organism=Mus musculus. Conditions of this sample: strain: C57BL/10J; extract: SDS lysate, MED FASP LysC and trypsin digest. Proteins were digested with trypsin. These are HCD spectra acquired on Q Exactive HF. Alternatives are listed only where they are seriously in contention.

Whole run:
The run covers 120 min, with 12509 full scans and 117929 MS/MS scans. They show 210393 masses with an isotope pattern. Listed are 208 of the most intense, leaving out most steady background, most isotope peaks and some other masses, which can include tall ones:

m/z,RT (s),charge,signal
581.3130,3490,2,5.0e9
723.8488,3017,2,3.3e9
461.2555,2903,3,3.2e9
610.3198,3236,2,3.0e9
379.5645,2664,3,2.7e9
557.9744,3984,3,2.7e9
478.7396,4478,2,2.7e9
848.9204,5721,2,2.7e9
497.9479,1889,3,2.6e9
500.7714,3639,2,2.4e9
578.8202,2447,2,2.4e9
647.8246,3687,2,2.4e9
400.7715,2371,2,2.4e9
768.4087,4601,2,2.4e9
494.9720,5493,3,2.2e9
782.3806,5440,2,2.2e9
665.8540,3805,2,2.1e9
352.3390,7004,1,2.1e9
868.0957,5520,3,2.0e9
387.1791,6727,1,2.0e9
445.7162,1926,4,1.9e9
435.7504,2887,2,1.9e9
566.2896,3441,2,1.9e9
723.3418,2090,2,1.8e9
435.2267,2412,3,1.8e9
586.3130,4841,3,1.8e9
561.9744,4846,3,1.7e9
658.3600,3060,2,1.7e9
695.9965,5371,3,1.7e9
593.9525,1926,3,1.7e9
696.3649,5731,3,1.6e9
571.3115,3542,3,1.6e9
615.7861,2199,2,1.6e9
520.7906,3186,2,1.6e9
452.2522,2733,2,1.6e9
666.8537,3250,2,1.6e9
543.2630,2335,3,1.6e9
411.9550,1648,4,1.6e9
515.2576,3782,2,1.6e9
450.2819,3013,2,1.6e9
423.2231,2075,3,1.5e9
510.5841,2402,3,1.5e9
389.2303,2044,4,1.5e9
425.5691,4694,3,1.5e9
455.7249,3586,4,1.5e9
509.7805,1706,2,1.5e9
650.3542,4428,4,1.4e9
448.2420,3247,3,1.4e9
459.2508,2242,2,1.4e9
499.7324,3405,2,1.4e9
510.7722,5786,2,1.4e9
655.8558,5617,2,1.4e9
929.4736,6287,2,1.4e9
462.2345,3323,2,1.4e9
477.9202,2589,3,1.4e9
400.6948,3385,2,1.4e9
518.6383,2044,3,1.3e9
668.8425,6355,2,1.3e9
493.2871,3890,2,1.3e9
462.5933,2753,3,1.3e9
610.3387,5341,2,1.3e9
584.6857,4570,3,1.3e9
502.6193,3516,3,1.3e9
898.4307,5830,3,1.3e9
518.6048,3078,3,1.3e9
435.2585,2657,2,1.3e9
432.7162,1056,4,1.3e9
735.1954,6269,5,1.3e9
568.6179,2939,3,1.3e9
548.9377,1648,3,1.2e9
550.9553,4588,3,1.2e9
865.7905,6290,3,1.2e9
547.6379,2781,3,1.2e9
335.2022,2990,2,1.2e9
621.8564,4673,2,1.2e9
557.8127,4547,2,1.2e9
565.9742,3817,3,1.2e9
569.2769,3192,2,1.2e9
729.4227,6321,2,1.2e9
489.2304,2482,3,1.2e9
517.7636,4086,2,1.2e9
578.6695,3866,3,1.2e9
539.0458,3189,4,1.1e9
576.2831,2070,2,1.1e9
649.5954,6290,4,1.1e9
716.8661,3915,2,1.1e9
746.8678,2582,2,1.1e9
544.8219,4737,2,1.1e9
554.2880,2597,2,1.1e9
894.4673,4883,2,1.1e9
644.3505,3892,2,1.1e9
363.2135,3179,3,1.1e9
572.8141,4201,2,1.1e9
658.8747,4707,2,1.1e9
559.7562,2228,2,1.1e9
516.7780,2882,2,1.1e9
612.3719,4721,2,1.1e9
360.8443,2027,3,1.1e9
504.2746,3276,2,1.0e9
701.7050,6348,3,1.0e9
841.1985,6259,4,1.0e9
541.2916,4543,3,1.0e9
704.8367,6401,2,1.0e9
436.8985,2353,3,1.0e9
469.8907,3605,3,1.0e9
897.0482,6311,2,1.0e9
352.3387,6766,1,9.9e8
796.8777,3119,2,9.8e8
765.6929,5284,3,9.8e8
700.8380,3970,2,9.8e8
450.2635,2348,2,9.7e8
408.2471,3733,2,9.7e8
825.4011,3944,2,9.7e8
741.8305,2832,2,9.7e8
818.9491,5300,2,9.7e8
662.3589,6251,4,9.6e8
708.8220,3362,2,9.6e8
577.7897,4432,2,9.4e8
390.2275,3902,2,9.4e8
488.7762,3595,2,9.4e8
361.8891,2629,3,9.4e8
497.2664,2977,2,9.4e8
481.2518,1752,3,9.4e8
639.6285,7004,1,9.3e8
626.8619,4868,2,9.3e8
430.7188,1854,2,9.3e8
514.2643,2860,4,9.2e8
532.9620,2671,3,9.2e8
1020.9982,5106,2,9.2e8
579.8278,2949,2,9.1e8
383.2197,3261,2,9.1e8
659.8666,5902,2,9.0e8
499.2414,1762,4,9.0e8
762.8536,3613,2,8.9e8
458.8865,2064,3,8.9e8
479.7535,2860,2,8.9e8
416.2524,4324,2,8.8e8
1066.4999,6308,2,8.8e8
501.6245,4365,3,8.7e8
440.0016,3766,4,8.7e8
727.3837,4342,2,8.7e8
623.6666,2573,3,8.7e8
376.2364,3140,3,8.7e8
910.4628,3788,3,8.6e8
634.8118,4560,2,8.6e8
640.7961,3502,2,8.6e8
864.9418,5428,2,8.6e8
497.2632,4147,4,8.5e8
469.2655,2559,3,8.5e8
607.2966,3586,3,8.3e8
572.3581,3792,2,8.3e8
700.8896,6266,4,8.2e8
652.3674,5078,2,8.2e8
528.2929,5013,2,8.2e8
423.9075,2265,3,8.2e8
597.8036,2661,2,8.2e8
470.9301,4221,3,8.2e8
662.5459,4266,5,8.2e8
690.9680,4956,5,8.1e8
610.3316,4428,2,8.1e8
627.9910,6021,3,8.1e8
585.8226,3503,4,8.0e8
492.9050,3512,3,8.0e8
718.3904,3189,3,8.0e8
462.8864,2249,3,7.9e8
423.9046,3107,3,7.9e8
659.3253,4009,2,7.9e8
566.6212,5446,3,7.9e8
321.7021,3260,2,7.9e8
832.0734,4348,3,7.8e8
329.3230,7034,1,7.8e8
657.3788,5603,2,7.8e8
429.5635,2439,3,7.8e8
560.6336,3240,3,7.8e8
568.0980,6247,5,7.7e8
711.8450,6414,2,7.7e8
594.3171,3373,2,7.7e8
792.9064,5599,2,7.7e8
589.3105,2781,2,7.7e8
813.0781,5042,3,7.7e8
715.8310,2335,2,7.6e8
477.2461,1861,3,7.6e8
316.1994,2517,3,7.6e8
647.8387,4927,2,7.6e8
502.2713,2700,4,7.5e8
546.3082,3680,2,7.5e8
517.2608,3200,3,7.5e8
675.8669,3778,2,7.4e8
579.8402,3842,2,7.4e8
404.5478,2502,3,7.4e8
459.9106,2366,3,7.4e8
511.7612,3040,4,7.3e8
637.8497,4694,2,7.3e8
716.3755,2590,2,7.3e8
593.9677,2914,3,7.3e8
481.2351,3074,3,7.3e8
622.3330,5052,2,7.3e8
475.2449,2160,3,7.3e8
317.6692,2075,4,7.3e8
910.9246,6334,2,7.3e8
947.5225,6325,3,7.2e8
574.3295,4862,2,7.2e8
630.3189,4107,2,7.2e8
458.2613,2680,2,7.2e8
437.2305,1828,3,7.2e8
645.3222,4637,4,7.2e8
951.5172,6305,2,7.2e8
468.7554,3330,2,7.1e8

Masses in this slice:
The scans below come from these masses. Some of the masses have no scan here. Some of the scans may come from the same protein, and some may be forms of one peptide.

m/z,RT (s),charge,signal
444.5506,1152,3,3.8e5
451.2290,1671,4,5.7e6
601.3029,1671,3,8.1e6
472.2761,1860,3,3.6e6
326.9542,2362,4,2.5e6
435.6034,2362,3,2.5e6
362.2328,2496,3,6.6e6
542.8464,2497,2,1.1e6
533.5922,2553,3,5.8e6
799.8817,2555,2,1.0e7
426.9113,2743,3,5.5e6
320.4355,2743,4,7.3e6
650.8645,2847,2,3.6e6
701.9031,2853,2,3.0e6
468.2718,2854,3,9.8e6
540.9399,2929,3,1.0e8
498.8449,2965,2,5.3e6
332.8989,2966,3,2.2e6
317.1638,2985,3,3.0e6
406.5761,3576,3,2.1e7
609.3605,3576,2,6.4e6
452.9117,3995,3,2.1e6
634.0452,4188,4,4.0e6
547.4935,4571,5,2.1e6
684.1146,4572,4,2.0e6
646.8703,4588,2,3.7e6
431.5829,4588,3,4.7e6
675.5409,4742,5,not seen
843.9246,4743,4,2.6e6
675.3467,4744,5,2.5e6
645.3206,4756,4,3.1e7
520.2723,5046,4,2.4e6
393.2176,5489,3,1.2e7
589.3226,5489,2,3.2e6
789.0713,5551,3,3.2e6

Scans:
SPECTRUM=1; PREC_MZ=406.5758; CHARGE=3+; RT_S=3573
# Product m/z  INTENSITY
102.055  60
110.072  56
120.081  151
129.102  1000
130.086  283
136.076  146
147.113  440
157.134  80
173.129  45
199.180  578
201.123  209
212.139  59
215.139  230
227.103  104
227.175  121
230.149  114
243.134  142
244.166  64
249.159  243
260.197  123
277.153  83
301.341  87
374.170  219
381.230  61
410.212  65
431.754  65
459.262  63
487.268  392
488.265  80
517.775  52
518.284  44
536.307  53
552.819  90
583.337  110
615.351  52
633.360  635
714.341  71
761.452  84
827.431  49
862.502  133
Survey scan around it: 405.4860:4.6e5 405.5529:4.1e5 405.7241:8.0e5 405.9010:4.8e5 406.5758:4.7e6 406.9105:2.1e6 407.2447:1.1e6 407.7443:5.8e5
Annotation:
147.113 → y1
260.197 → y2
536.307 → y4
633.360 → y5
761.452 → y6
381.230 → y6^2+
862.502 → y7
431.754 → y7^2+
552.819 → y9^2+
227.175 → b2
129.102 → y1-H2O
130.086 → y1-NH3
615.351 → y5-H2O
487.268 → y8-H2O^2+
199.180 → a2
212.139 → internal TK-H2O
215.139 → internal LE-CO
227.103 → internal PE
230.149 → internal TK
243.134 → internal LE
374.170 → internal PEF
102.055 → E immonium
120.081 → F immonium
Leading candidate: LLETKPEFLK
Confidence in the match: 0.99
Source protein: Rho GTPase-activating protein 35 (Arhgap35, Q91YM2)

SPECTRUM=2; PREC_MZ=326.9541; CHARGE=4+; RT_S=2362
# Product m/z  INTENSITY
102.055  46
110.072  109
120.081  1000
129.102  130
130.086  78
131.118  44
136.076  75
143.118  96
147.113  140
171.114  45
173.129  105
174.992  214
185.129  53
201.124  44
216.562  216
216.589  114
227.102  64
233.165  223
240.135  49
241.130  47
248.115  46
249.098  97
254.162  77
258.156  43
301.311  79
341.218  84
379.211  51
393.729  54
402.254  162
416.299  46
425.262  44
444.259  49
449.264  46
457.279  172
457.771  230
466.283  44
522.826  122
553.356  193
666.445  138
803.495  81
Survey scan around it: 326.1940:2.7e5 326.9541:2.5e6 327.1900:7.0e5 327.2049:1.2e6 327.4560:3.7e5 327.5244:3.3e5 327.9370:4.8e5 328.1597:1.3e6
Annotation:
147.113 → y1
416.299 → y3
553.356 → y4
666.445 → y5
803.495 → y6
402.254 → y6^2+
466.283 → y7^2+
522.826 → y8^2+
129.102 → y1-H2O
130.086 → y1-NH3
457.771 → y7-NH3^2+
233.165 → a2
379.211 → internal LQH
110.072 → H immonium
120.081 → F immonium
Leading candidate: LFLQHIHRLK
Confidence in the match: 0.99
Source protein: Rho GTPase-activating protein 35 (Arhgap35, Q91YM2)

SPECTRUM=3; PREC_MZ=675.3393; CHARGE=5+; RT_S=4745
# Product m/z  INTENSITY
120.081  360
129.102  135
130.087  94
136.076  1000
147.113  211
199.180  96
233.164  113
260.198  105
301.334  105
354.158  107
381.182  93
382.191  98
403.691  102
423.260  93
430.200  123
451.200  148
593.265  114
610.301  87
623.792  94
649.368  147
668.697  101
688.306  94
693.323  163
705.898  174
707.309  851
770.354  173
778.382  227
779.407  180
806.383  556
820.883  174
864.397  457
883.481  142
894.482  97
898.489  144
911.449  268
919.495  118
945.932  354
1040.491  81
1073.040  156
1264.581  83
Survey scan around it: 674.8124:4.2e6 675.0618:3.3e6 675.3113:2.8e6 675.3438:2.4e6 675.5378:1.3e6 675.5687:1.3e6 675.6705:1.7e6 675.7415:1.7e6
Annotation:
147.113 → y1
260.198 → y2
423.260 → y3
705.898 → y12^2+
1073.040 → y18^2+
382.191 → b3
610.301 → b5
129.102 → y1-H2O
130.087 → y1-NH3
120.081 → F immonium
136.076 → Y immonium
Leading candidate: MHIVEQTEFIDDQTFQPHRSTALQPYIK
Confidence in the match: 0.90
Source protein: Rho GTPase-activating protein 35 (Arhgap35, Q91YM2)

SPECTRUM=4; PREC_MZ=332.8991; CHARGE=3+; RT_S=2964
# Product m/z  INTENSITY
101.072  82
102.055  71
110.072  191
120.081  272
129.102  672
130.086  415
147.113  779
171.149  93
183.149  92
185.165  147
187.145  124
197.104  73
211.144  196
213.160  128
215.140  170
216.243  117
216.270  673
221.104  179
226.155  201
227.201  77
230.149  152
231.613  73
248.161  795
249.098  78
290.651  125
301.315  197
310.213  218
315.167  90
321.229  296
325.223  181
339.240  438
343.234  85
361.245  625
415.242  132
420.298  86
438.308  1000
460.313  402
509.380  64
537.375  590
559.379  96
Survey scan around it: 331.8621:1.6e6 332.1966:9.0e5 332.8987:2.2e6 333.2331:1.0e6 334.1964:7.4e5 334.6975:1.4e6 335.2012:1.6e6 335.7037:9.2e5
Annotation:
147.113 → y1
248.161 → y2
361.245 → y3
460.313 → y4
559.379 → y5
226.155 → b2
339.240 → b3
438.308 → b4
537.375 → b5
129.102 → y1-H2O
130.086 → y1-NH3
230.149 → y2-H2O
343.234 → y3-H2O
321.229 → b3-H2O
420.298 → b4-H2O
211.144 → b4-NH3^2+
310.213 → b6-NH3^2+
509.380 → a5
185.165 → internal IV-CO
187.145 → internal LT-CO
213.160 → internal IV
215.140 → internal LT
Leading candidate: KPIVVVLTK
Confidence in the match: 0.99
Source protein: Rho GTPase-activating protein 35 (Arhgap35, Q91YM2)

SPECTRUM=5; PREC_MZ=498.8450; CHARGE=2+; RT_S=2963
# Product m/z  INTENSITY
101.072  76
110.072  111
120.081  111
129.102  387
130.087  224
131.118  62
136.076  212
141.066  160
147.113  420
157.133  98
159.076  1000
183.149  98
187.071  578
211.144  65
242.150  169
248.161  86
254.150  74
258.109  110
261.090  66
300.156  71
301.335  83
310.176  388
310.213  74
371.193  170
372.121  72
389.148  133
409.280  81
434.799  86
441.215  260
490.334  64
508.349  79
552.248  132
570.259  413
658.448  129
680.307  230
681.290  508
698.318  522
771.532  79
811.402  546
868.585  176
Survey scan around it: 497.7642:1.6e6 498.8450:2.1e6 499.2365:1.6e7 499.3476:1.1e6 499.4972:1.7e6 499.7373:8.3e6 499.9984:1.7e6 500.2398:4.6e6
Annotation:
147.113 → y1
248.161 → y2
658.448 → y6
771.532 → y7
868.585 → y8
434.799 → y8^2+
129.102 → y1-H2O
130.087 → y1-NH3
211.144 → b4-NH3^2+
310.213 → b6-NH3^2+
490.334 → prec-NH3^2+
Leading candidate: KPIVVVLTK
Confidence in the match: 0.99
Source protein: Rho GTPase-activating protein 35 (Arhgap35, Q91YM2)
Likely co-fragmented peptide: DALQEMYK, 2+, precursor 499.24. Ions: b2 187.071, b3 300.156, y2 310.176, y3 441.215, y4 570.259, y5 698.318, y6 811.402

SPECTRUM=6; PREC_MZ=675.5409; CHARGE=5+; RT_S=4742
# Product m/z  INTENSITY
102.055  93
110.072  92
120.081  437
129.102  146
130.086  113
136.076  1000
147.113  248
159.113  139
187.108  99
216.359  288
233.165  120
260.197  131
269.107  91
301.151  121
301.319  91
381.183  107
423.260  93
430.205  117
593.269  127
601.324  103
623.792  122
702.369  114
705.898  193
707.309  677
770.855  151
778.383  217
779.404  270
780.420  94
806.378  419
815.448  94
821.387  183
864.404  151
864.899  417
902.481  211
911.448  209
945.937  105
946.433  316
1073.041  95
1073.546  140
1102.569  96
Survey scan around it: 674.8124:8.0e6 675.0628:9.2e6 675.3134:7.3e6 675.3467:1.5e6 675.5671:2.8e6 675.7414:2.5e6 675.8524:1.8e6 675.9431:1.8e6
Annotation:
147.113 → y1
260.197 → y2
423.260 → y3
705.898 → y12^2+
1073.041 → y18^2+
269.107 → b2
129.102 → y1-H2O
130.086 → y1-NH3
102.055 → E immonium
110.072 → H immonium
120.081 → F immonium
136.076 → Y immonium
1073.546 → y18^2+ 13C
Leading candidate: MHIVEQTEFIDDQTFQPHRSTALQPYIK at M+1
Confidence in the match: 0.60
Source protein: Rho GTPase-activating protein 35 (Arhgap35, Q91YM2), if the peptide is right

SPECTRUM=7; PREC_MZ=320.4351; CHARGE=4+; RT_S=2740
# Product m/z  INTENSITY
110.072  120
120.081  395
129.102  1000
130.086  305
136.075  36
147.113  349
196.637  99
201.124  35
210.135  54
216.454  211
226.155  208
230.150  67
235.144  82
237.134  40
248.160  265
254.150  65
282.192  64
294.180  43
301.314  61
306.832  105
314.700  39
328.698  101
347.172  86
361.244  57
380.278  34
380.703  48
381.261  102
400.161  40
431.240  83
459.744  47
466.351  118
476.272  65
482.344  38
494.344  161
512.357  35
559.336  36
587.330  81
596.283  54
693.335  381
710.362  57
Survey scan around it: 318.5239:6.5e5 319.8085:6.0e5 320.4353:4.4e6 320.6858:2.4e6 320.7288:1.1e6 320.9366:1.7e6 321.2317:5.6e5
Annotation:
147.113 → y1
248.160 → y2
361.244 → y3
476.272 → y4
380.703 → y6^2+
226.155 → b2
328.698 → b6^2+
459.744 → b8^2+
306.832 → b8^3+
129.102 → y1-H2O
130.086 → y1-NH3
230.150 → y2-H2O
237.134 → internal VH
294.180 → internal PPV
400.161 → internal HFD
431.240 → internal PPVH
596.283 → internal PVHFD
693.335 → internal PPVHFD
110.072 → H immonium
120.081 → F immonium
Leading candidate: PKPPVHFDITK
Confidence in the match: 0.99
Source protein: Rho GTPase-activating protein 35 (Arhgap35, Q91YM2)

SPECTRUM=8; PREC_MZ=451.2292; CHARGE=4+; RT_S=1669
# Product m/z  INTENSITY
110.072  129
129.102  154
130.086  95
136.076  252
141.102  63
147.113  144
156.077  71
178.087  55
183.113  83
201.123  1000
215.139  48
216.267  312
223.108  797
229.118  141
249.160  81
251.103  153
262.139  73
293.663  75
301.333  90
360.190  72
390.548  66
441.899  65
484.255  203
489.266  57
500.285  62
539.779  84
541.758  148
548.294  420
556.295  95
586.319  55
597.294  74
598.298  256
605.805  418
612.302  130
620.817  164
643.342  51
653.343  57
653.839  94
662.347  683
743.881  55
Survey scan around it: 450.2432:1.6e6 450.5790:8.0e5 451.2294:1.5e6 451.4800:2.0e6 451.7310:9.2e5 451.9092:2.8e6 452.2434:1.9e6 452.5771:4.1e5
Annotation:
147.113 → y1
548.294 → y9^2+
605.805 → y10^2+
662.347 → y11^2+
441.899 → y11^3+
743.881 → y12^2+
229.118 → b2
129.102 → y1-H2O
130.086 → y1-NH3
539.779 → y9-NH3^2+
597.294 → y10-NH3^2+
653.343 → y11-H2O^2+
653.839 → y11-NH3^2+
201.123 → a2
223.108 → internal SY-CO
251.103 → internal SY
110.072 → H immonium
136.076 → Y immonium
Leading candidate: DLSYLDQGHREGQRK
Confidence in the match: 0.99
Source protein: Rho GTPase-activating protein 35 (Arhgap35, Q91YM2)
Likely co-fragmented peptide: LERTPNGPNIDK, 3+, precursor 451.91. Ions: y2 262.139, y4 489.266, b4 500.285, y5 586.319, y6 643.342

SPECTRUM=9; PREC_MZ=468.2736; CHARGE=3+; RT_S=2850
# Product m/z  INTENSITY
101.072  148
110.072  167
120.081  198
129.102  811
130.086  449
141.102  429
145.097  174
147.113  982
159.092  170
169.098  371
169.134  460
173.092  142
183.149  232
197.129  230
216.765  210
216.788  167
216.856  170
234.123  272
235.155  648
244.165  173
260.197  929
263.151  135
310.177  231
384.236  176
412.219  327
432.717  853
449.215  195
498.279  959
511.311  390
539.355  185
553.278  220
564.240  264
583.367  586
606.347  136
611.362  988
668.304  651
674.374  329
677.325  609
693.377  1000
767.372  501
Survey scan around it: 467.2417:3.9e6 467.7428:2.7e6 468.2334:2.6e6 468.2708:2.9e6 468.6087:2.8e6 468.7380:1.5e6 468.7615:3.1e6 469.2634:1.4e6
Annotation:
147.113 → y1
260.197 → y2
606.347 → y6
693.377 → y7
384.236 → b3
498.279 → b4
611.362 → b5
129.102 → y1-H2O
130.086 → y1-NH3
583.367 → a5
Leading candidate: RNLNLVSSTASIK
Confidence in the match: 0.99
Source protein: Rho GTPase-activating protein 35 (Arhgap35, Q91YM2)

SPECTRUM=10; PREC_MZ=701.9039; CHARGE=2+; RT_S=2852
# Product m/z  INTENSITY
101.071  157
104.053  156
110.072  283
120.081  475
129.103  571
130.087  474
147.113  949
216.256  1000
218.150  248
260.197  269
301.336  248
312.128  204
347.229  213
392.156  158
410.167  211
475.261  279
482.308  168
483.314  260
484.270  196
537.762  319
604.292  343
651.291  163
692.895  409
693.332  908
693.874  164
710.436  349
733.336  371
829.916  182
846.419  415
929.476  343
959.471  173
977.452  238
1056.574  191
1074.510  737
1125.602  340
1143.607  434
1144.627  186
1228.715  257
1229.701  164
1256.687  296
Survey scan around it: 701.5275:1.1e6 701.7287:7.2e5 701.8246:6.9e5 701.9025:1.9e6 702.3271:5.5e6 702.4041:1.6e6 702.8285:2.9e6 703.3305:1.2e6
Annotation:
147.113 → y1
260.197 → y2
347.229 → y3
710.436 → b6
1056.574 → b10
1143.607 → b11
1256.687 → b12
129.103 → y1-H2O
130.087 → y1-NH3
484.270 → b9-H2O^2+
1125.602 → b11-H2O
692.895 → prec-H2O^2+
Leading candidate: RNLNLVSSTASIK
Confidence in the match: 0.90
Source protein: Rho GTPase-activating protein 35 (Arhgap35, Q91YM2)
Likely co-fragmented peptide: QGGSPMIEGVDDAK, 2+, precursor 702.33. Ions: y2 218.150, y6 604.292, y7 733.336, y8 846.419, y10 1074.510

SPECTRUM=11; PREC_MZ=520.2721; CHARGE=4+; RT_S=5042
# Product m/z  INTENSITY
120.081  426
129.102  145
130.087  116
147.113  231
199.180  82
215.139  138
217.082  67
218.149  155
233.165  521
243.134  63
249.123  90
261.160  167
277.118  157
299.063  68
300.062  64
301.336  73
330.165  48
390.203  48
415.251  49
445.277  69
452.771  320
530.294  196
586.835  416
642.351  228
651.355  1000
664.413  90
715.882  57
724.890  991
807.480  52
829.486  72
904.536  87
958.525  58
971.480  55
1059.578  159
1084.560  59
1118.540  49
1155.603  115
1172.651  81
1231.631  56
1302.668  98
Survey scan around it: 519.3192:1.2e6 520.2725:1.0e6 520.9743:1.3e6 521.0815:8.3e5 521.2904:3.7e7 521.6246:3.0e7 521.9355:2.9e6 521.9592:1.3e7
Annotation:
147.113 → y1
664.413 → y6
129.102 → y1-H2O
130.087 → y1-NH3
Leading candidate: SSHCGSSNSVLLELPIGLHK
Confidence in the match: 0.60
Source protein: Rho GTPase-activating protein 35 (Arhgap35, Q91YM2), if the peptide is right

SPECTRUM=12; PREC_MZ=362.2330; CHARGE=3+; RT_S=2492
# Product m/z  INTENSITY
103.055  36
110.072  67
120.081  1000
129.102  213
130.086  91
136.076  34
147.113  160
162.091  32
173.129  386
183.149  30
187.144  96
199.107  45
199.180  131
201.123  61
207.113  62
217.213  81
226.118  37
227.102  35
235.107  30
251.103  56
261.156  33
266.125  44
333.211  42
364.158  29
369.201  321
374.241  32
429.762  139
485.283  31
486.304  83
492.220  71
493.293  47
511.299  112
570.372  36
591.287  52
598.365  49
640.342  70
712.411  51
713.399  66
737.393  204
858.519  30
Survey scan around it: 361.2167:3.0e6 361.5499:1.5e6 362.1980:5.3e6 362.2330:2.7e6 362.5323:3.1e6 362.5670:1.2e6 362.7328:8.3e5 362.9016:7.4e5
Annotation:
147.113 → y1
261.156 → y2
374.241 → y3
858.519 → y7
429.762 → y7^2+
486.304 → y8^2+
129.102 → y1-H2O
130.086 → y1-NH3
199.180 → a2
Leading candidate: IITIRNINK
Confidence in the match: 0.99
Source protein: Rho GTPase-activating protein 35 (Arhgap35, Q91YM2)

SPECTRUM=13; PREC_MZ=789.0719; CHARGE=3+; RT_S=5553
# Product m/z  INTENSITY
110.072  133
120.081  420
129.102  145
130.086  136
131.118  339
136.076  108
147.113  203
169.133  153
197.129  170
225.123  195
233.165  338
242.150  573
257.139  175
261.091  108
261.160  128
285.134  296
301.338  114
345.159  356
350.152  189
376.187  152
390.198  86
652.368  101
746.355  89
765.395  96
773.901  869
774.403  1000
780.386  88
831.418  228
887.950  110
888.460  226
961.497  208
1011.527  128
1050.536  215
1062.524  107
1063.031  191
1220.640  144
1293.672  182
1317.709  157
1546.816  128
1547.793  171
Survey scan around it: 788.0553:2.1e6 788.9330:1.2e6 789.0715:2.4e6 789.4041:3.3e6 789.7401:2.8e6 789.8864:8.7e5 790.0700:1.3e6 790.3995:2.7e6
Annotation:
147.113 → y1
390.198 → y3
1050.536 → y9
1220.640 → y11
1546.816 → y15
773.901 → y15^2+
831.418 → y16^2+
887.950 → y17^2+
961.497 → y18^2+
1062.524 → y20^2+
242.150 → b2
345.159 → b3
129.102 → y1-H2O
130.086 → y1-NH3
765.395 → y15-NH3^2+
225.123 → b2-NH3
233.165 → internal FL-CO
261.160 → internal FL
350.152 → internal CVF
376.187 → internal FLD
120.081 → F immonium
136.076 → Y immonium
774.403 → y15^2+ 13C
1063.031 → y20^2+ 13C
Leading candidate: LQCVFLDPASAGIGYGRNINEK
Confidence in the match: 0.90
Source protein: Rho GTPase-activating protein 35 (Arhgap35, Q91YM2)

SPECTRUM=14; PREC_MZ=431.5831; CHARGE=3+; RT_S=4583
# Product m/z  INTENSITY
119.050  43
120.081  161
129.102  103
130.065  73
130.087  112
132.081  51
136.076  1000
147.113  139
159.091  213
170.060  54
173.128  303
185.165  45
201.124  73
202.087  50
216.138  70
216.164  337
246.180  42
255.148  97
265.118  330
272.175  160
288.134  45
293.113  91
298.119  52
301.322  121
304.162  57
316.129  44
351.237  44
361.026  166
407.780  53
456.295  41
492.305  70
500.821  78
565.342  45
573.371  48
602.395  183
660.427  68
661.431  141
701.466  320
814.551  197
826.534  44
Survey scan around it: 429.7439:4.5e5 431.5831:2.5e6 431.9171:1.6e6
Annotation:
147.113 → y1
246.180 → y2
602.395 → y5
701.466 → y6
351.237 → y6^2+
814.551 → y7
407.780 → y7^2+
500.821 → y8^2+
565.342 → y9^2+
293.113 → b2
129.102 → y1-H2O
130.087 → y1-NH3
492.305 → y8-NH3^2+
265.118 → a2
288.134 → internal EW-CO
298.119 → internal EW-H2O
316.129 → internal EW
456.295 → internal LVSR
136.076 → Y immonium
159.091 → W immonium
Leading candidate: YEWLVSRIVK
Confidence in the match: 0.99
Source protein: Rho GTPase-activating protein 35 (Arhgap35, Q91YM2)

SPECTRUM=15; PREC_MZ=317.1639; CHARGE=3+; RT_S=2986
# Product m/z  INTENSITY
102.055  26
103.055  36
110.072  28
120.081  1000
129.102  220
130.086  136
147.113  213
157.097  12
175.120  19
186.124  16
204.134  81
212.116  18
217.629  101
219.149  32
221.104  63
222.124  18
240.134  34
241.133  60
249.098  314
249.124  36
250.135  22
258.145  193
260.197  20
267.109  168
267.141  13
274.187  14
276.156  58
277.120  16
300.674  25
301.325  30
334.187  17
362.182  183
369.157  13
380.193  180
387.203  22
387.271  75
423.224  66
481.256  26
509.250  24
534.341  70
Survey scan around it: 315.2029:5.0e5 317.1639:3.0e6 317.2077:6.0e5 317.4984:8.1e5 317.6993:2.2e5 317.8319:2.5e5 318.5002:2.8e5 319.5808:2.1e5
Annotation:
147.113 → y1
276.156 → y2
423.224 → y3
212.116 → y3^2+
267.109 → b2
380.193 → b3
129.102 → y1-H2O
130.086 → y1-NH3
258.145 → y2-H2O
249.098 → b2-H2O
362.182 → b3-H2O
509.250 → b4-H2O
102.055 → a1
249.124 → internal FE-CO
277.120 → internal FE
110.072 → H immonium
120.081 → F immonium
Leading candidate: EHLFFEK
Confidence in the match: 0.99
Source protein: Ribosomal protein S6 kinase alpha-5 (Rps6ka5, Q8C050)

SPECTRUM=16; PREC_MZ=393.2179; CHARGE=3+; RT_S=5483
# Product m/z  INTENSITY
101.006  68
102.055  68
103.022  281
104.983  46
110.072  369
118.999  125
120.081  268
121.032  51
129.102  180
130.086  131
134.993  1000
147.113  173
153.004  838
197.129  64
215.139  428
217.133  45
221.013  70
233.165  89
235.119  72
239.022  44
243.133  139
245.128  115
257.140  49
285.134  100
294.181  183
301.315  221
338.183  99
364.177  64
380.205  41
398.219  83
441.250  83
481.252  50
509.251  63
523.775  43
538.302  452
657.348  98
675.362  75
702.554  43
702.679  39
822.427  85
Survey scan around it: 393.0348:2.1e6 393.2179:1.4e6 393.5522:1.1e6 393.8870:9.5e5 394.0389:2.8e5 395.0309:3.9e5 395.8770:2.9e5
Annotation:
147.113 → y1
294.181 → y2
441.250 → y3
538.302 → y4
675.362 → y5
338.183 → y5^2+
822.427 → y6
243.133 → b2
129.102 → y1-H2O
130.086 → y1-NH3
523.775 → y8-H2O^2+
215.139 → a2
398.219 → internal LFH
102.055 → E immonium
110.072 → H immonium
120.081 → F immonium
Leading candidate: LELFHPFFK
Confidence in the match: 0.99
Source protein: Rho GTPase-activating protein 35 (Arhgap35, Q91YM2)

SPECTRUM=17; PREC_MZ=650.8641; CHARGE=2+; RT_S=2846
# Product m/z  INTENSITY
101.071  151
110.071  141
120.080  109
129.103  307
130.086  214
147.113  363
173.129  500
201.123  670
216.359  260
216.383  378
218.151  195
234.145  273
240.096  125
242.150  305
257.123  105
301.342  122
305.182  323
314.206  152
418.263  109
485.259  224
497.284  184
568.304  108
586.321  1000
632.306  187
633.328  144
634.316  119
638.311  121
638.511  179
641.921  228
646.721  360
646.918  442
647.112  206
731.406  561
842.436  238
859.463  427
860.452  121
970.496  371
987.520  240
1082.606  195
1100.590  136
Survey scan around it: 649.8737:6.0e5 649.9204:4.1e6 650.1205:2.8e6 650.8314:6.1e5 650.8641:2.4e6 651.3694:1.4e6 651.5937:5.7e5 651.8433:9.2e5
Annotation:
147.113 → y1
234.145 → y2
305.182 → y3
418.263 → y4
731.406 → y7
859.463 → y8
987.520 → y9
201.123 → b2
314.206 → b3
129.103 → y1-H2O
130.086 → y1-NH3
842.436 → y8-NH3
970.496 → y9-NH3
485.259 → y9-H2O^2+
1082.606 → y10-H2O
173.129 → a2
242.150 → internal IQ
257.123 → internal QQ
101.071 → Q immonium
Leading candidate: SLIQQGQQIASK
Confidence in the match: 0.99
Source protein: Rho GTPase-activating protein 35 (Arhgap35, Q91YM2)

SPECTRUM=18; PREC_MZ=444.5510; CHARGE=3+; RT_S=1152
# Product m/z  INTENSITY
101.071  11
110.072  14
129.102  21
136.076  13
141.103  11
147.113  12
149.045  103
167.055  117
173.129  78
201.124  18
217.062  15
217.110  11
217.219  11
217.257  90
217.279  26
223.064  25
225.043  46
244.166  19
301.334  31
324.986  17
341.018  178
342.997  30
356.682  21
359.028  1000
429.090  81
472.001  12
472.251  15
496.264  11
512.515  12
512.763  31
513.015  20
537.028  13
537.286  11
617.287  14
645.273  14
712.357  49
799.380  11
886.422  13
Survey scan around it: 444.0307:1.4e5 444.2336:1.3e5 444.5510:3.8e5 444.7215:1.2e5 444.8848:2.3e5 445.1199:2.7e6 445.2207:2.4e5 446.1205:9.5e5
Annotation:
712.357 → y6
356.682 → y6^2+
886.422 → y8
201.124 → b2
173.129 → a2
110.072 → H immonium
Leading candidate: TVSSASSPAMTHR
Confidence in the match: 0.90
Source protein: Anion exchange protein (Slc4a4, A7E1Z5)

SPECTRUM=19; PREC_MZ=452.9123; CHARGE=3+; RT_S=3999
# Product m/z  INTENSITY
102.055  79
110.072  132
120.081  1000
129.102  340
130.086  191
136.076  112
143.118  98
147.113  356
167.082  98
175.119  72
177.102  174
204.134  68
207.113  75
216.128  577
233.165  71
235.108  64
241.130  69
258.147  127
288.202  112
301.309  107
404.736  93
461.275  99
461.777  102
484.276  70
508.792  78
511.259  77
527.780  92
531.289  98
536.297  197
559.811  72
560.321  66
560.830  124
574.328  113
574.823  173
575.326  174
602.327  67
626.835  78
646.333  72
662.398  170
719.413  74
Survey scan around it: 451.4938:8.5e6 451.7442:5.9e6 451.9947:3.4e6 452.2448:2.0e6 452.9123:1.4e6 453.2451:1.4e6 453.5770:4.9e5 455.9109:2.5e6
Annotation:
175.119 → y1
288.202 → y2
531.289 → y4
602.327 → y5
536.297 → y9^2+
527.780 → y9-NH3^2+
258.147 → a3
102.055 → E immonium
Leading candidate: DGLARELANEIR
Confidence in the match: 0.90
Source protein: Rho GTPase-activating protein 35 (Arhgap35, Q91YM2)

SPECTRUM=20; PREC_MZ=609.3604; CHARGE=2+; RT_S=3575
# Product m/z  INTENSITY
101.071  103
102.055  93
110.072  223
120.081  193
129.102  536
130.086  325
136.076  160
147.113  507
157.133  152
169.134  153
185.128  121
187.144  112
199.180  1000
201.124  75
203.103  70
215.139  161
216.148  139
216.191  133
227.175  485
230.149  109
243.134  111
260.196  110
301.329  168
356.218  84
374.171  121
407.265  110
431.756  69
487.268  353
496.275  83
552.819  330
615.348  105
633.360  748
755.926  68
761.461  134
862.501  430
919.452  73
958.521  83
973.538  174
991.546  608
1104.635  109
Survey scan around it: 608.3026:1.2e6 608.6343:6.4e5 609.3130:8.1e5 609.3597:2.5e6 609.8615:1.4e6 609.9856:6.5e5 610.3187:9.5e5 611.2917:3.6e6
Same neutral mass as scan 1, at another charge and at about the same time. The peaks in common include scan 1's b2, y1, y2, y5, y6, y7, y7^2+ and y9^2+.
Annotation:
147.113 → y1
260.196 → y2
407.265 → y3
633.360 → y5
761.461 → y6
862.501 → y7
431.756 → y7^2+
991.546 → y8
496.275 → y8^2+
1104.635 → y9
552.819 → y9^2+
227.175 → b2
356.218 → b3
958.521 → b8
129.102 → y1-H2O
130.086 → y1-NH3
615.348 → y5-H2O
973.538 → y8-H2O
487.268 → y8-H2O^2+
199.180 → a2
215.139 → internal LE-CO
230.149 → internal TK
243.134 → internal LE
374.171 → internal PEF
102.055 → E immonium
120.081 → F immonium
Leading candidate: LLETKPEFLK
Confidence in the match: 0.99
Source protein: Rho GTPase-activating protein 35 (Arhgap35, Q91YM2)

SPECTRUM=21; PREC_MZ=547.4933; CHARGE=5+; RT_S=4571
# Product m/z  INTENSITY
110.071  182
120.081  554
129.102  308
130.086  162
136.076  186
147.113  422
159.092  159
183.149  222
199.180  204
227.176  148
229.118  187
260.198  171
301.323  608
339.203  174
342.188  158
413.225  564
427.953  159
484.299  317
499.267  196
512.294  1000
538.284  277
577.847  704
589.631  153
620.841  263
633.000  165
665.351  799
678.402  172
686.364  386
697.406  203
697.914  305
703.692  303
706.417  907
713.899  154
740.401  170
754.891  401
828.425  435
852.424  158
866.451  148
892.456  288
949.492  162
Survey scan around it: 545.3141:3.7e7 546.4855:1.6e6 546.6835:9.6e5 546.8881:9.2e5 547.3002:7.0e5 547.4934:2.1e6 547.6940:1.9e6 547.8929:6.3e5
Annotation:
620.841 → y12^2+
686.364 → y13^2+
754.891 → y14^2+
828.425 → y15^2+
892.456 → y16^2+
633.000 → y17^3+
665.351 → y18^3+
703.692 → y19^3+
342.188 → b3
413.225 → b4
512.294 → b5
740.401 → b7
484.299 → a5
229.118 → internal ID
339.203 → internal PLQ
110.071 → H immonium
120.081 → F immonium
Leading candidate: RNAAVIDPLQFHMGVDRPGVTNVAR
Confidence in the match: 0.90
Source protein: Ribosomal protein S6 kinase alpha-5 (Rps6ka5, Q8C050)

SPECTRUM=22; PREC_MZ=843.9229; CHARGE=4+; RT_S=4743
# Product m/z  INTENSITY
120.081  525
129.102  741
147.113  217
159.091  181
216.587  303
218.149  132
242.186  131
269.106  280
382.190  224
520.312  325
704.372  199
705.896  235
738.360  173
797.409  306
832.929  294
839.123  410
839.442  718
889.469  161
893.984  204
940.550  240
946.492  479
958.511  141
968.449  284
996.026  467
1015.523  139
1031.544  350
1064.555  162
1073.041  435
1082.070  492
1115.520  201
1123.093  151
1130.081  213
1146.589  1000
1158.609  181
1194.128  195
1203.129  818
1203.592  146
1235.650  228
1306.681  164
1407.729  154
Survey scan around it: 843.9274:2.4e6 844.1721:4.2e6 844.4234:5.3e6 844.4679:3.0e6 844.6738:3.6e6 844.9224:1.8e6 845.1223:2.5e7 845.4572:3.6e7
Same neutral mass as scan 3, in a different charge state and at about the same time. Shared peaks include scan 3's b3, y1, y12^2+ and y18^2+.
Annotation:
147.113 → y1
520.312 → y4
705.896 → y12^2+
893.984 → y15^2+
1015.523 → y17^2+
1073.041 → y18^2+
269.106 → b2
382.190 → b3
738.360 → b6
968.449 → b8
1115.520 → b9
129.102 → y1-H2O
242.186 → y2-H2O
120.081 → F immonium
Leading candidate: MHIVEQTEFIDDQTFQPHRSTALQPYIK
Confidence in the match: 0.90
Source protein: Rho GTPase-activating protein 35 (Arhgap35, Q91YM2)

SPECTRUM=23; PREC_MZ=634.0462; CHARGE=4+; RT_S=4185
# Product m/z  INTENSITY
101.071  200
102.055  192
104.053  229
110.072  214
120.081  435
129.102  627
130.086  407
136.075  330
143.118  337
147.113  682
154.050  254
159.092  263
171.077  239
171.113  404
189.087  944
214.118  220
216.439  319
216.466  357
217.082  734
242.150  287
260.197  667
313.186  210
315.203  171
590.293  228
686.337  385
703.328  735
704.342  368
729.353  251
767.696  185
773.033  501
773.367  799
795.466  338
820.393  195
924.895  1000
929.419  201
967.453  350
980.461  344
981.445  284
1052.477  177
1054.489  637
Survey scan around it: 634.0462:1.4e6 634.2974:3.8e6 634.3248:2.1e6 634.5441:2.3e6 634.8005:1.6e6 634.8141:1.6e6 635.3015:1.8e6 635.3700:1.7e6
Annotation:
147.113 → y1
686.337 → y17^3+
729.353 → y18^3+
773.033 → y19^3+
217.082 → b2
129.102 → y1-H2O
130.086 → y1-NH3
189.087 → a2
101.071 → Q immonium
102.055 → E immonium
104.053 → M immonium
110.072 → H immonium
120.081 → F immonium
773.367 → y19^3+ 13C
Leading candidate: SEMESLQRQFDQDHNLDLAEK
Confidence in the match: 0.60
Source protein: Rho GTPase-activating protein 35 (Arhgap35, Q91YM2), if the peptide is right

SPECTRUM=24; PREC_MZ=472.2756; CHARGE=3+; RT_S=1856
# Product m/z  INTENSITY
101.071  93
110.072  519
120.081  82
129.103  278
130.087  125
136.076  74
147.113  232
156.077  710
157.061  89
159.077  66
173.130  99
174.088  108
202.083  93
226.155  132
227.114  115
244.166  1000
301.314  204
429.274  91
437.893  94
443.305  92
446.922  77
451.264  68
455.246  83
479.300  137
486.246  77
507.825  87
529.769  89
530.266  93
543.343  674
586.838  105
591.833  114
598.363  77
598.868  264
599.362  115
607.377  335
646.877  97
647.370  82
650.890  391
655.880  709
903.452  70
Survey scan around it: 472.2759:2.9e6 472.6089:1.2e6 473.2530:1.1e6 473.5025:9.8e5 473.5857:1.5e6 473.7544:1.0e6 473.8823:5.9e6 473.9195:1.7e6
Annotation:
147.113 → y1
443.305 → y7^2+
507.825 → y8^2+
543.343 → y9^2+
607.377 → y10^2+
650.890 → y11^2+
202.083 → b2
129.103 → y1-H2O
130.087 → y1-NH3
598.363 → y10-H2O^2+
598.868 → y10-NH3^2+
174.088 → a2
101.071 → Q immonium
Leading candidate: NSQAEISRRILK
Confidence in the match: 0.99
Source protein: Ribosomal protein S6 kinase alpha-5 (Rps6ka5, Q8C050)

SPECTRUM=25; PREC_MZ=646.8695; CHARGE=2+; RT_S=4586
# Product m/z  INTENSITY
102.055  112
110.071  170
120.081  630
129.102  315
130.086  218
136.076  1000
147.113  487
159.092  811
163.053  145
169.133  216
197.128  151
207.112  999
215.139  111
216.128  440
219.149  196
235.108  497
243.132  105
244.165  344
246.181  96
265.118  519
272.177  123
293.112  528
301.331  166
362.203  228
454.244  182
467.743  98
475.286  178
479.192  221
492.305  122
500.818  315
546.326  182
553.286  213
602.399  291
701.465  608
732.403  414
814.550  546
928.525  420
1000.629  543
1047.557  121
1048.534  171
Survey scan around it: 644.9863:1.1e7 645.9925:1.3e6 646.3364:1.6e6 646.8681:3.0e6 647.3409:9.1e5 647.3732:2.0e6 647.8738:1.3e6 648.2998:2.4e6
Same neutral mass as scan 14, in a different charge state and at about the same time. Recurring here: that scan's b2, y1, y2, y5, y6, y7 and y8^2+.
Annotation:
147.113 → y1
246.181 → y2
602.399 → y5
701.465 → y6
814.550 → y7
1000.629 → y8
500.818 → y8^2+
293.112 → b2
479.192 → b3
467.743 → b7^2+
1047.557 → b8
129.102 → y1-H2O
130.086 → y1-NH3
492.305 → y8-NH3^2+
265.118 → a2
102.055 → E immonium
136.076 → Y immonium
159.092 → W immonium
Leading candidate: YEWLVSRIVK
Confidence in the match: 0.99
Source protein: Rho GTPase-activating protein 35 (Arhgap35, Q91YM2)

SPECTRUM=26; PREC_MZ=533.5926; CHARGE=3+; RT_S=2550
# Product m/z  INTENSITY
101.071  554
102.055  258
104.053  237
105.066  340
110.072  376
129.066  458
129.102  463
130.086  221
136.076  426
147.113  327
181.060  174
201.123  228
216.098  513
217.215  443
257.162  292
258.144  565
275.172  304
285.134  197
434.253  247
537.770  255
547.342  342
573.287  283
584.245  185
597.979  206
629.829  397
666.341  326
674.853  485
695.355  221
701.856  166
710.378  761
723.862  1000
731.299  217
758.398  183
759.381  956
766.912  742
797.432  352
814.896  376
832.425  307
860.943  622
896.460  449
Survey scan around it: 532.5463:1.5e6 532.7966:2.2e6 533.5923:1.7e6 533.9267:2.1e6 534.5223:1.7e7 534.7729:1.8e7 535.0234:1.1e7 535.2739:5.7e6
Annotation:
147.113 → y1
434.253 → y3
547.342 → y4
797.432 → y6
285.134 → b2
731.299 → b6
129.102 → y1-H2O
130.086 → y1-NH3
584.245 → b5-H2O
102.055 → E immonium
104.053 → M immonium
110.072 → H immonium
136.076 → Y immonium
Leading candidate: HFSETEASYIMRK
Confidence in the match: 0.99
Source protein: Ribosomal protein S6 kinase alpha-5 (Rps6ka5, Q8C050)

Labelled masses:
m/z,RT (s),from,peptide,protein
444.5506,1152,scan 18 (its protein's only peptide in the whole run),TVSSASSPAMTHR,Slc4a4 (rests on one peptide)
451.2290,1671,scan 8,DLSYLDQGHREGQRK,Arhgap35
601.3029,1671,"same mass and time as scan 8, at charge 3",DLSYLDQGHREGQRK,Arhgap35
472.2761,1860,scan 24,NSQAEISRRILK,Rps6ka5
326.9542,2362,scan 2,LFLQHIHRLK,Arhgap35
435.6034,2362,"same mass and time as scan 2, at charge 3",LFLQHIHRLK,Arhgap35
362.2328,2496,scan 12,IITIRNINK,Arhgap35
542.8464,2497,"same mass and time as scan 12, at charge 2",IITIRNINK,Arhgap35
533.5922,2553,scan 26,HFSETEASYIMRK,Rps6ka5
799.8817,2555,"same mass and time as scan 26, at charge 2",HFSETEASYIMRK,Rps6ka5
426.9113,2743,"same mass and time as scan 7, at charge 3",PKPPVHFDITK,Arhgap35
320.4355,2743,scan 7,PKPPVHFDITK,Arhgap35
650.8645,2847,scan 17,SLIQQGQQIASK,Arhgap35
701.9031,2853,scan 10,RNLNLVSSTASIK,Arhgap35
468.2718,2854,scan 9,RNLNLVSSTASIK,Arhgap35
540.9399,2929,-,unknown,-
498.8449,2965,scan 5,KPIVVVLTK,Arhgap35
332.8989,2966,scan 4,KPIVVVLTK,Arhgap35
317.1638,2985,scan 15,EHLFFEK,Rps6ka5
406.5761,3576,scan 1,LLETKPEFLK,Arhgap35
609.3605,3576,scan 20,LLETKPEFLK,Arhgap35
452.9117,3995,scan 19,DGLARELANEIR,Arhgap35
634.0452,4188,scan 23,SEMESLQRQFDQDHNLDLAEK (uncertain),"Arhgap35, if the peptide is right"
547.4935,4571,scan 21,RNAAVIDPLQFHMGVDRPGVTNVAR,Rps6ka5
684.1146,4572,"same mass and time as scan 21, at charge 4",RNAAVIDPLQFHMGVDRPGVTNVAR,Rps6ka5
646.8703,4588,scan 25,YEWLVSRIVK,Arhgap35
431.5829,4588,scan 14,YEWLVSRIVK,Arhgap35
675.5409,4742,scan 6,MHIVEQTEFIDDQTFQPHRSTALQPYIK at M+1 (uncertain),"Arhgap35, if the peptide is right"
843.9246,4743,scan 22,MHIVEQTEFIDDQTFQPHRSTALQPYIK,Arhgap35
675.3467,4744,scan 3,MHIVEQTEFIDDQTFQPHRSTALQPYIK,Arhgap35
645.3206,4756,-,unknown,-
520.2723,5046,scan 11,SSHCGSSNSVLLELPIGLHK (uncertain),"Arhgap35, if the peptide is right"
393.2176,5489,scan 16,LELFHPFFK,Arhgap35
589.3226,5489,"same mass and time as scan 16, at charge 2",LELFHPFFK,Arhgap35
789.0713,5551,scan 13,LQCVFLDPASAGIGYGRNINEK,Arhgap35

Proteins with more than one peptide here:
- Scans 1, 2, 3, 4, 5, 7, 8, 9, 10, 12, 13, 14, 16, 17, 19, 20, 22 and 25: 13 peptides of Rho GTPase-activating protein 35 (Arhgap35, Q91YM2). These scans cover residues 91-118, 193-201, 277-286, 320-329, 369-378, 606-617, 716-749, 763-775, 931-939, 1044-1069 and 1116-1124 of its 1499 residues. Scans 6, 11 and 23 may belong here too.
- Scans 15, 21, 24 and 26: 4 peptides of Ribosomal protein S6 kinase alpha-5 (Rps6ka5, Q8C050). These scans cover residues 261-272, 313-319, 385-409 and 579-591 of its 863 residues.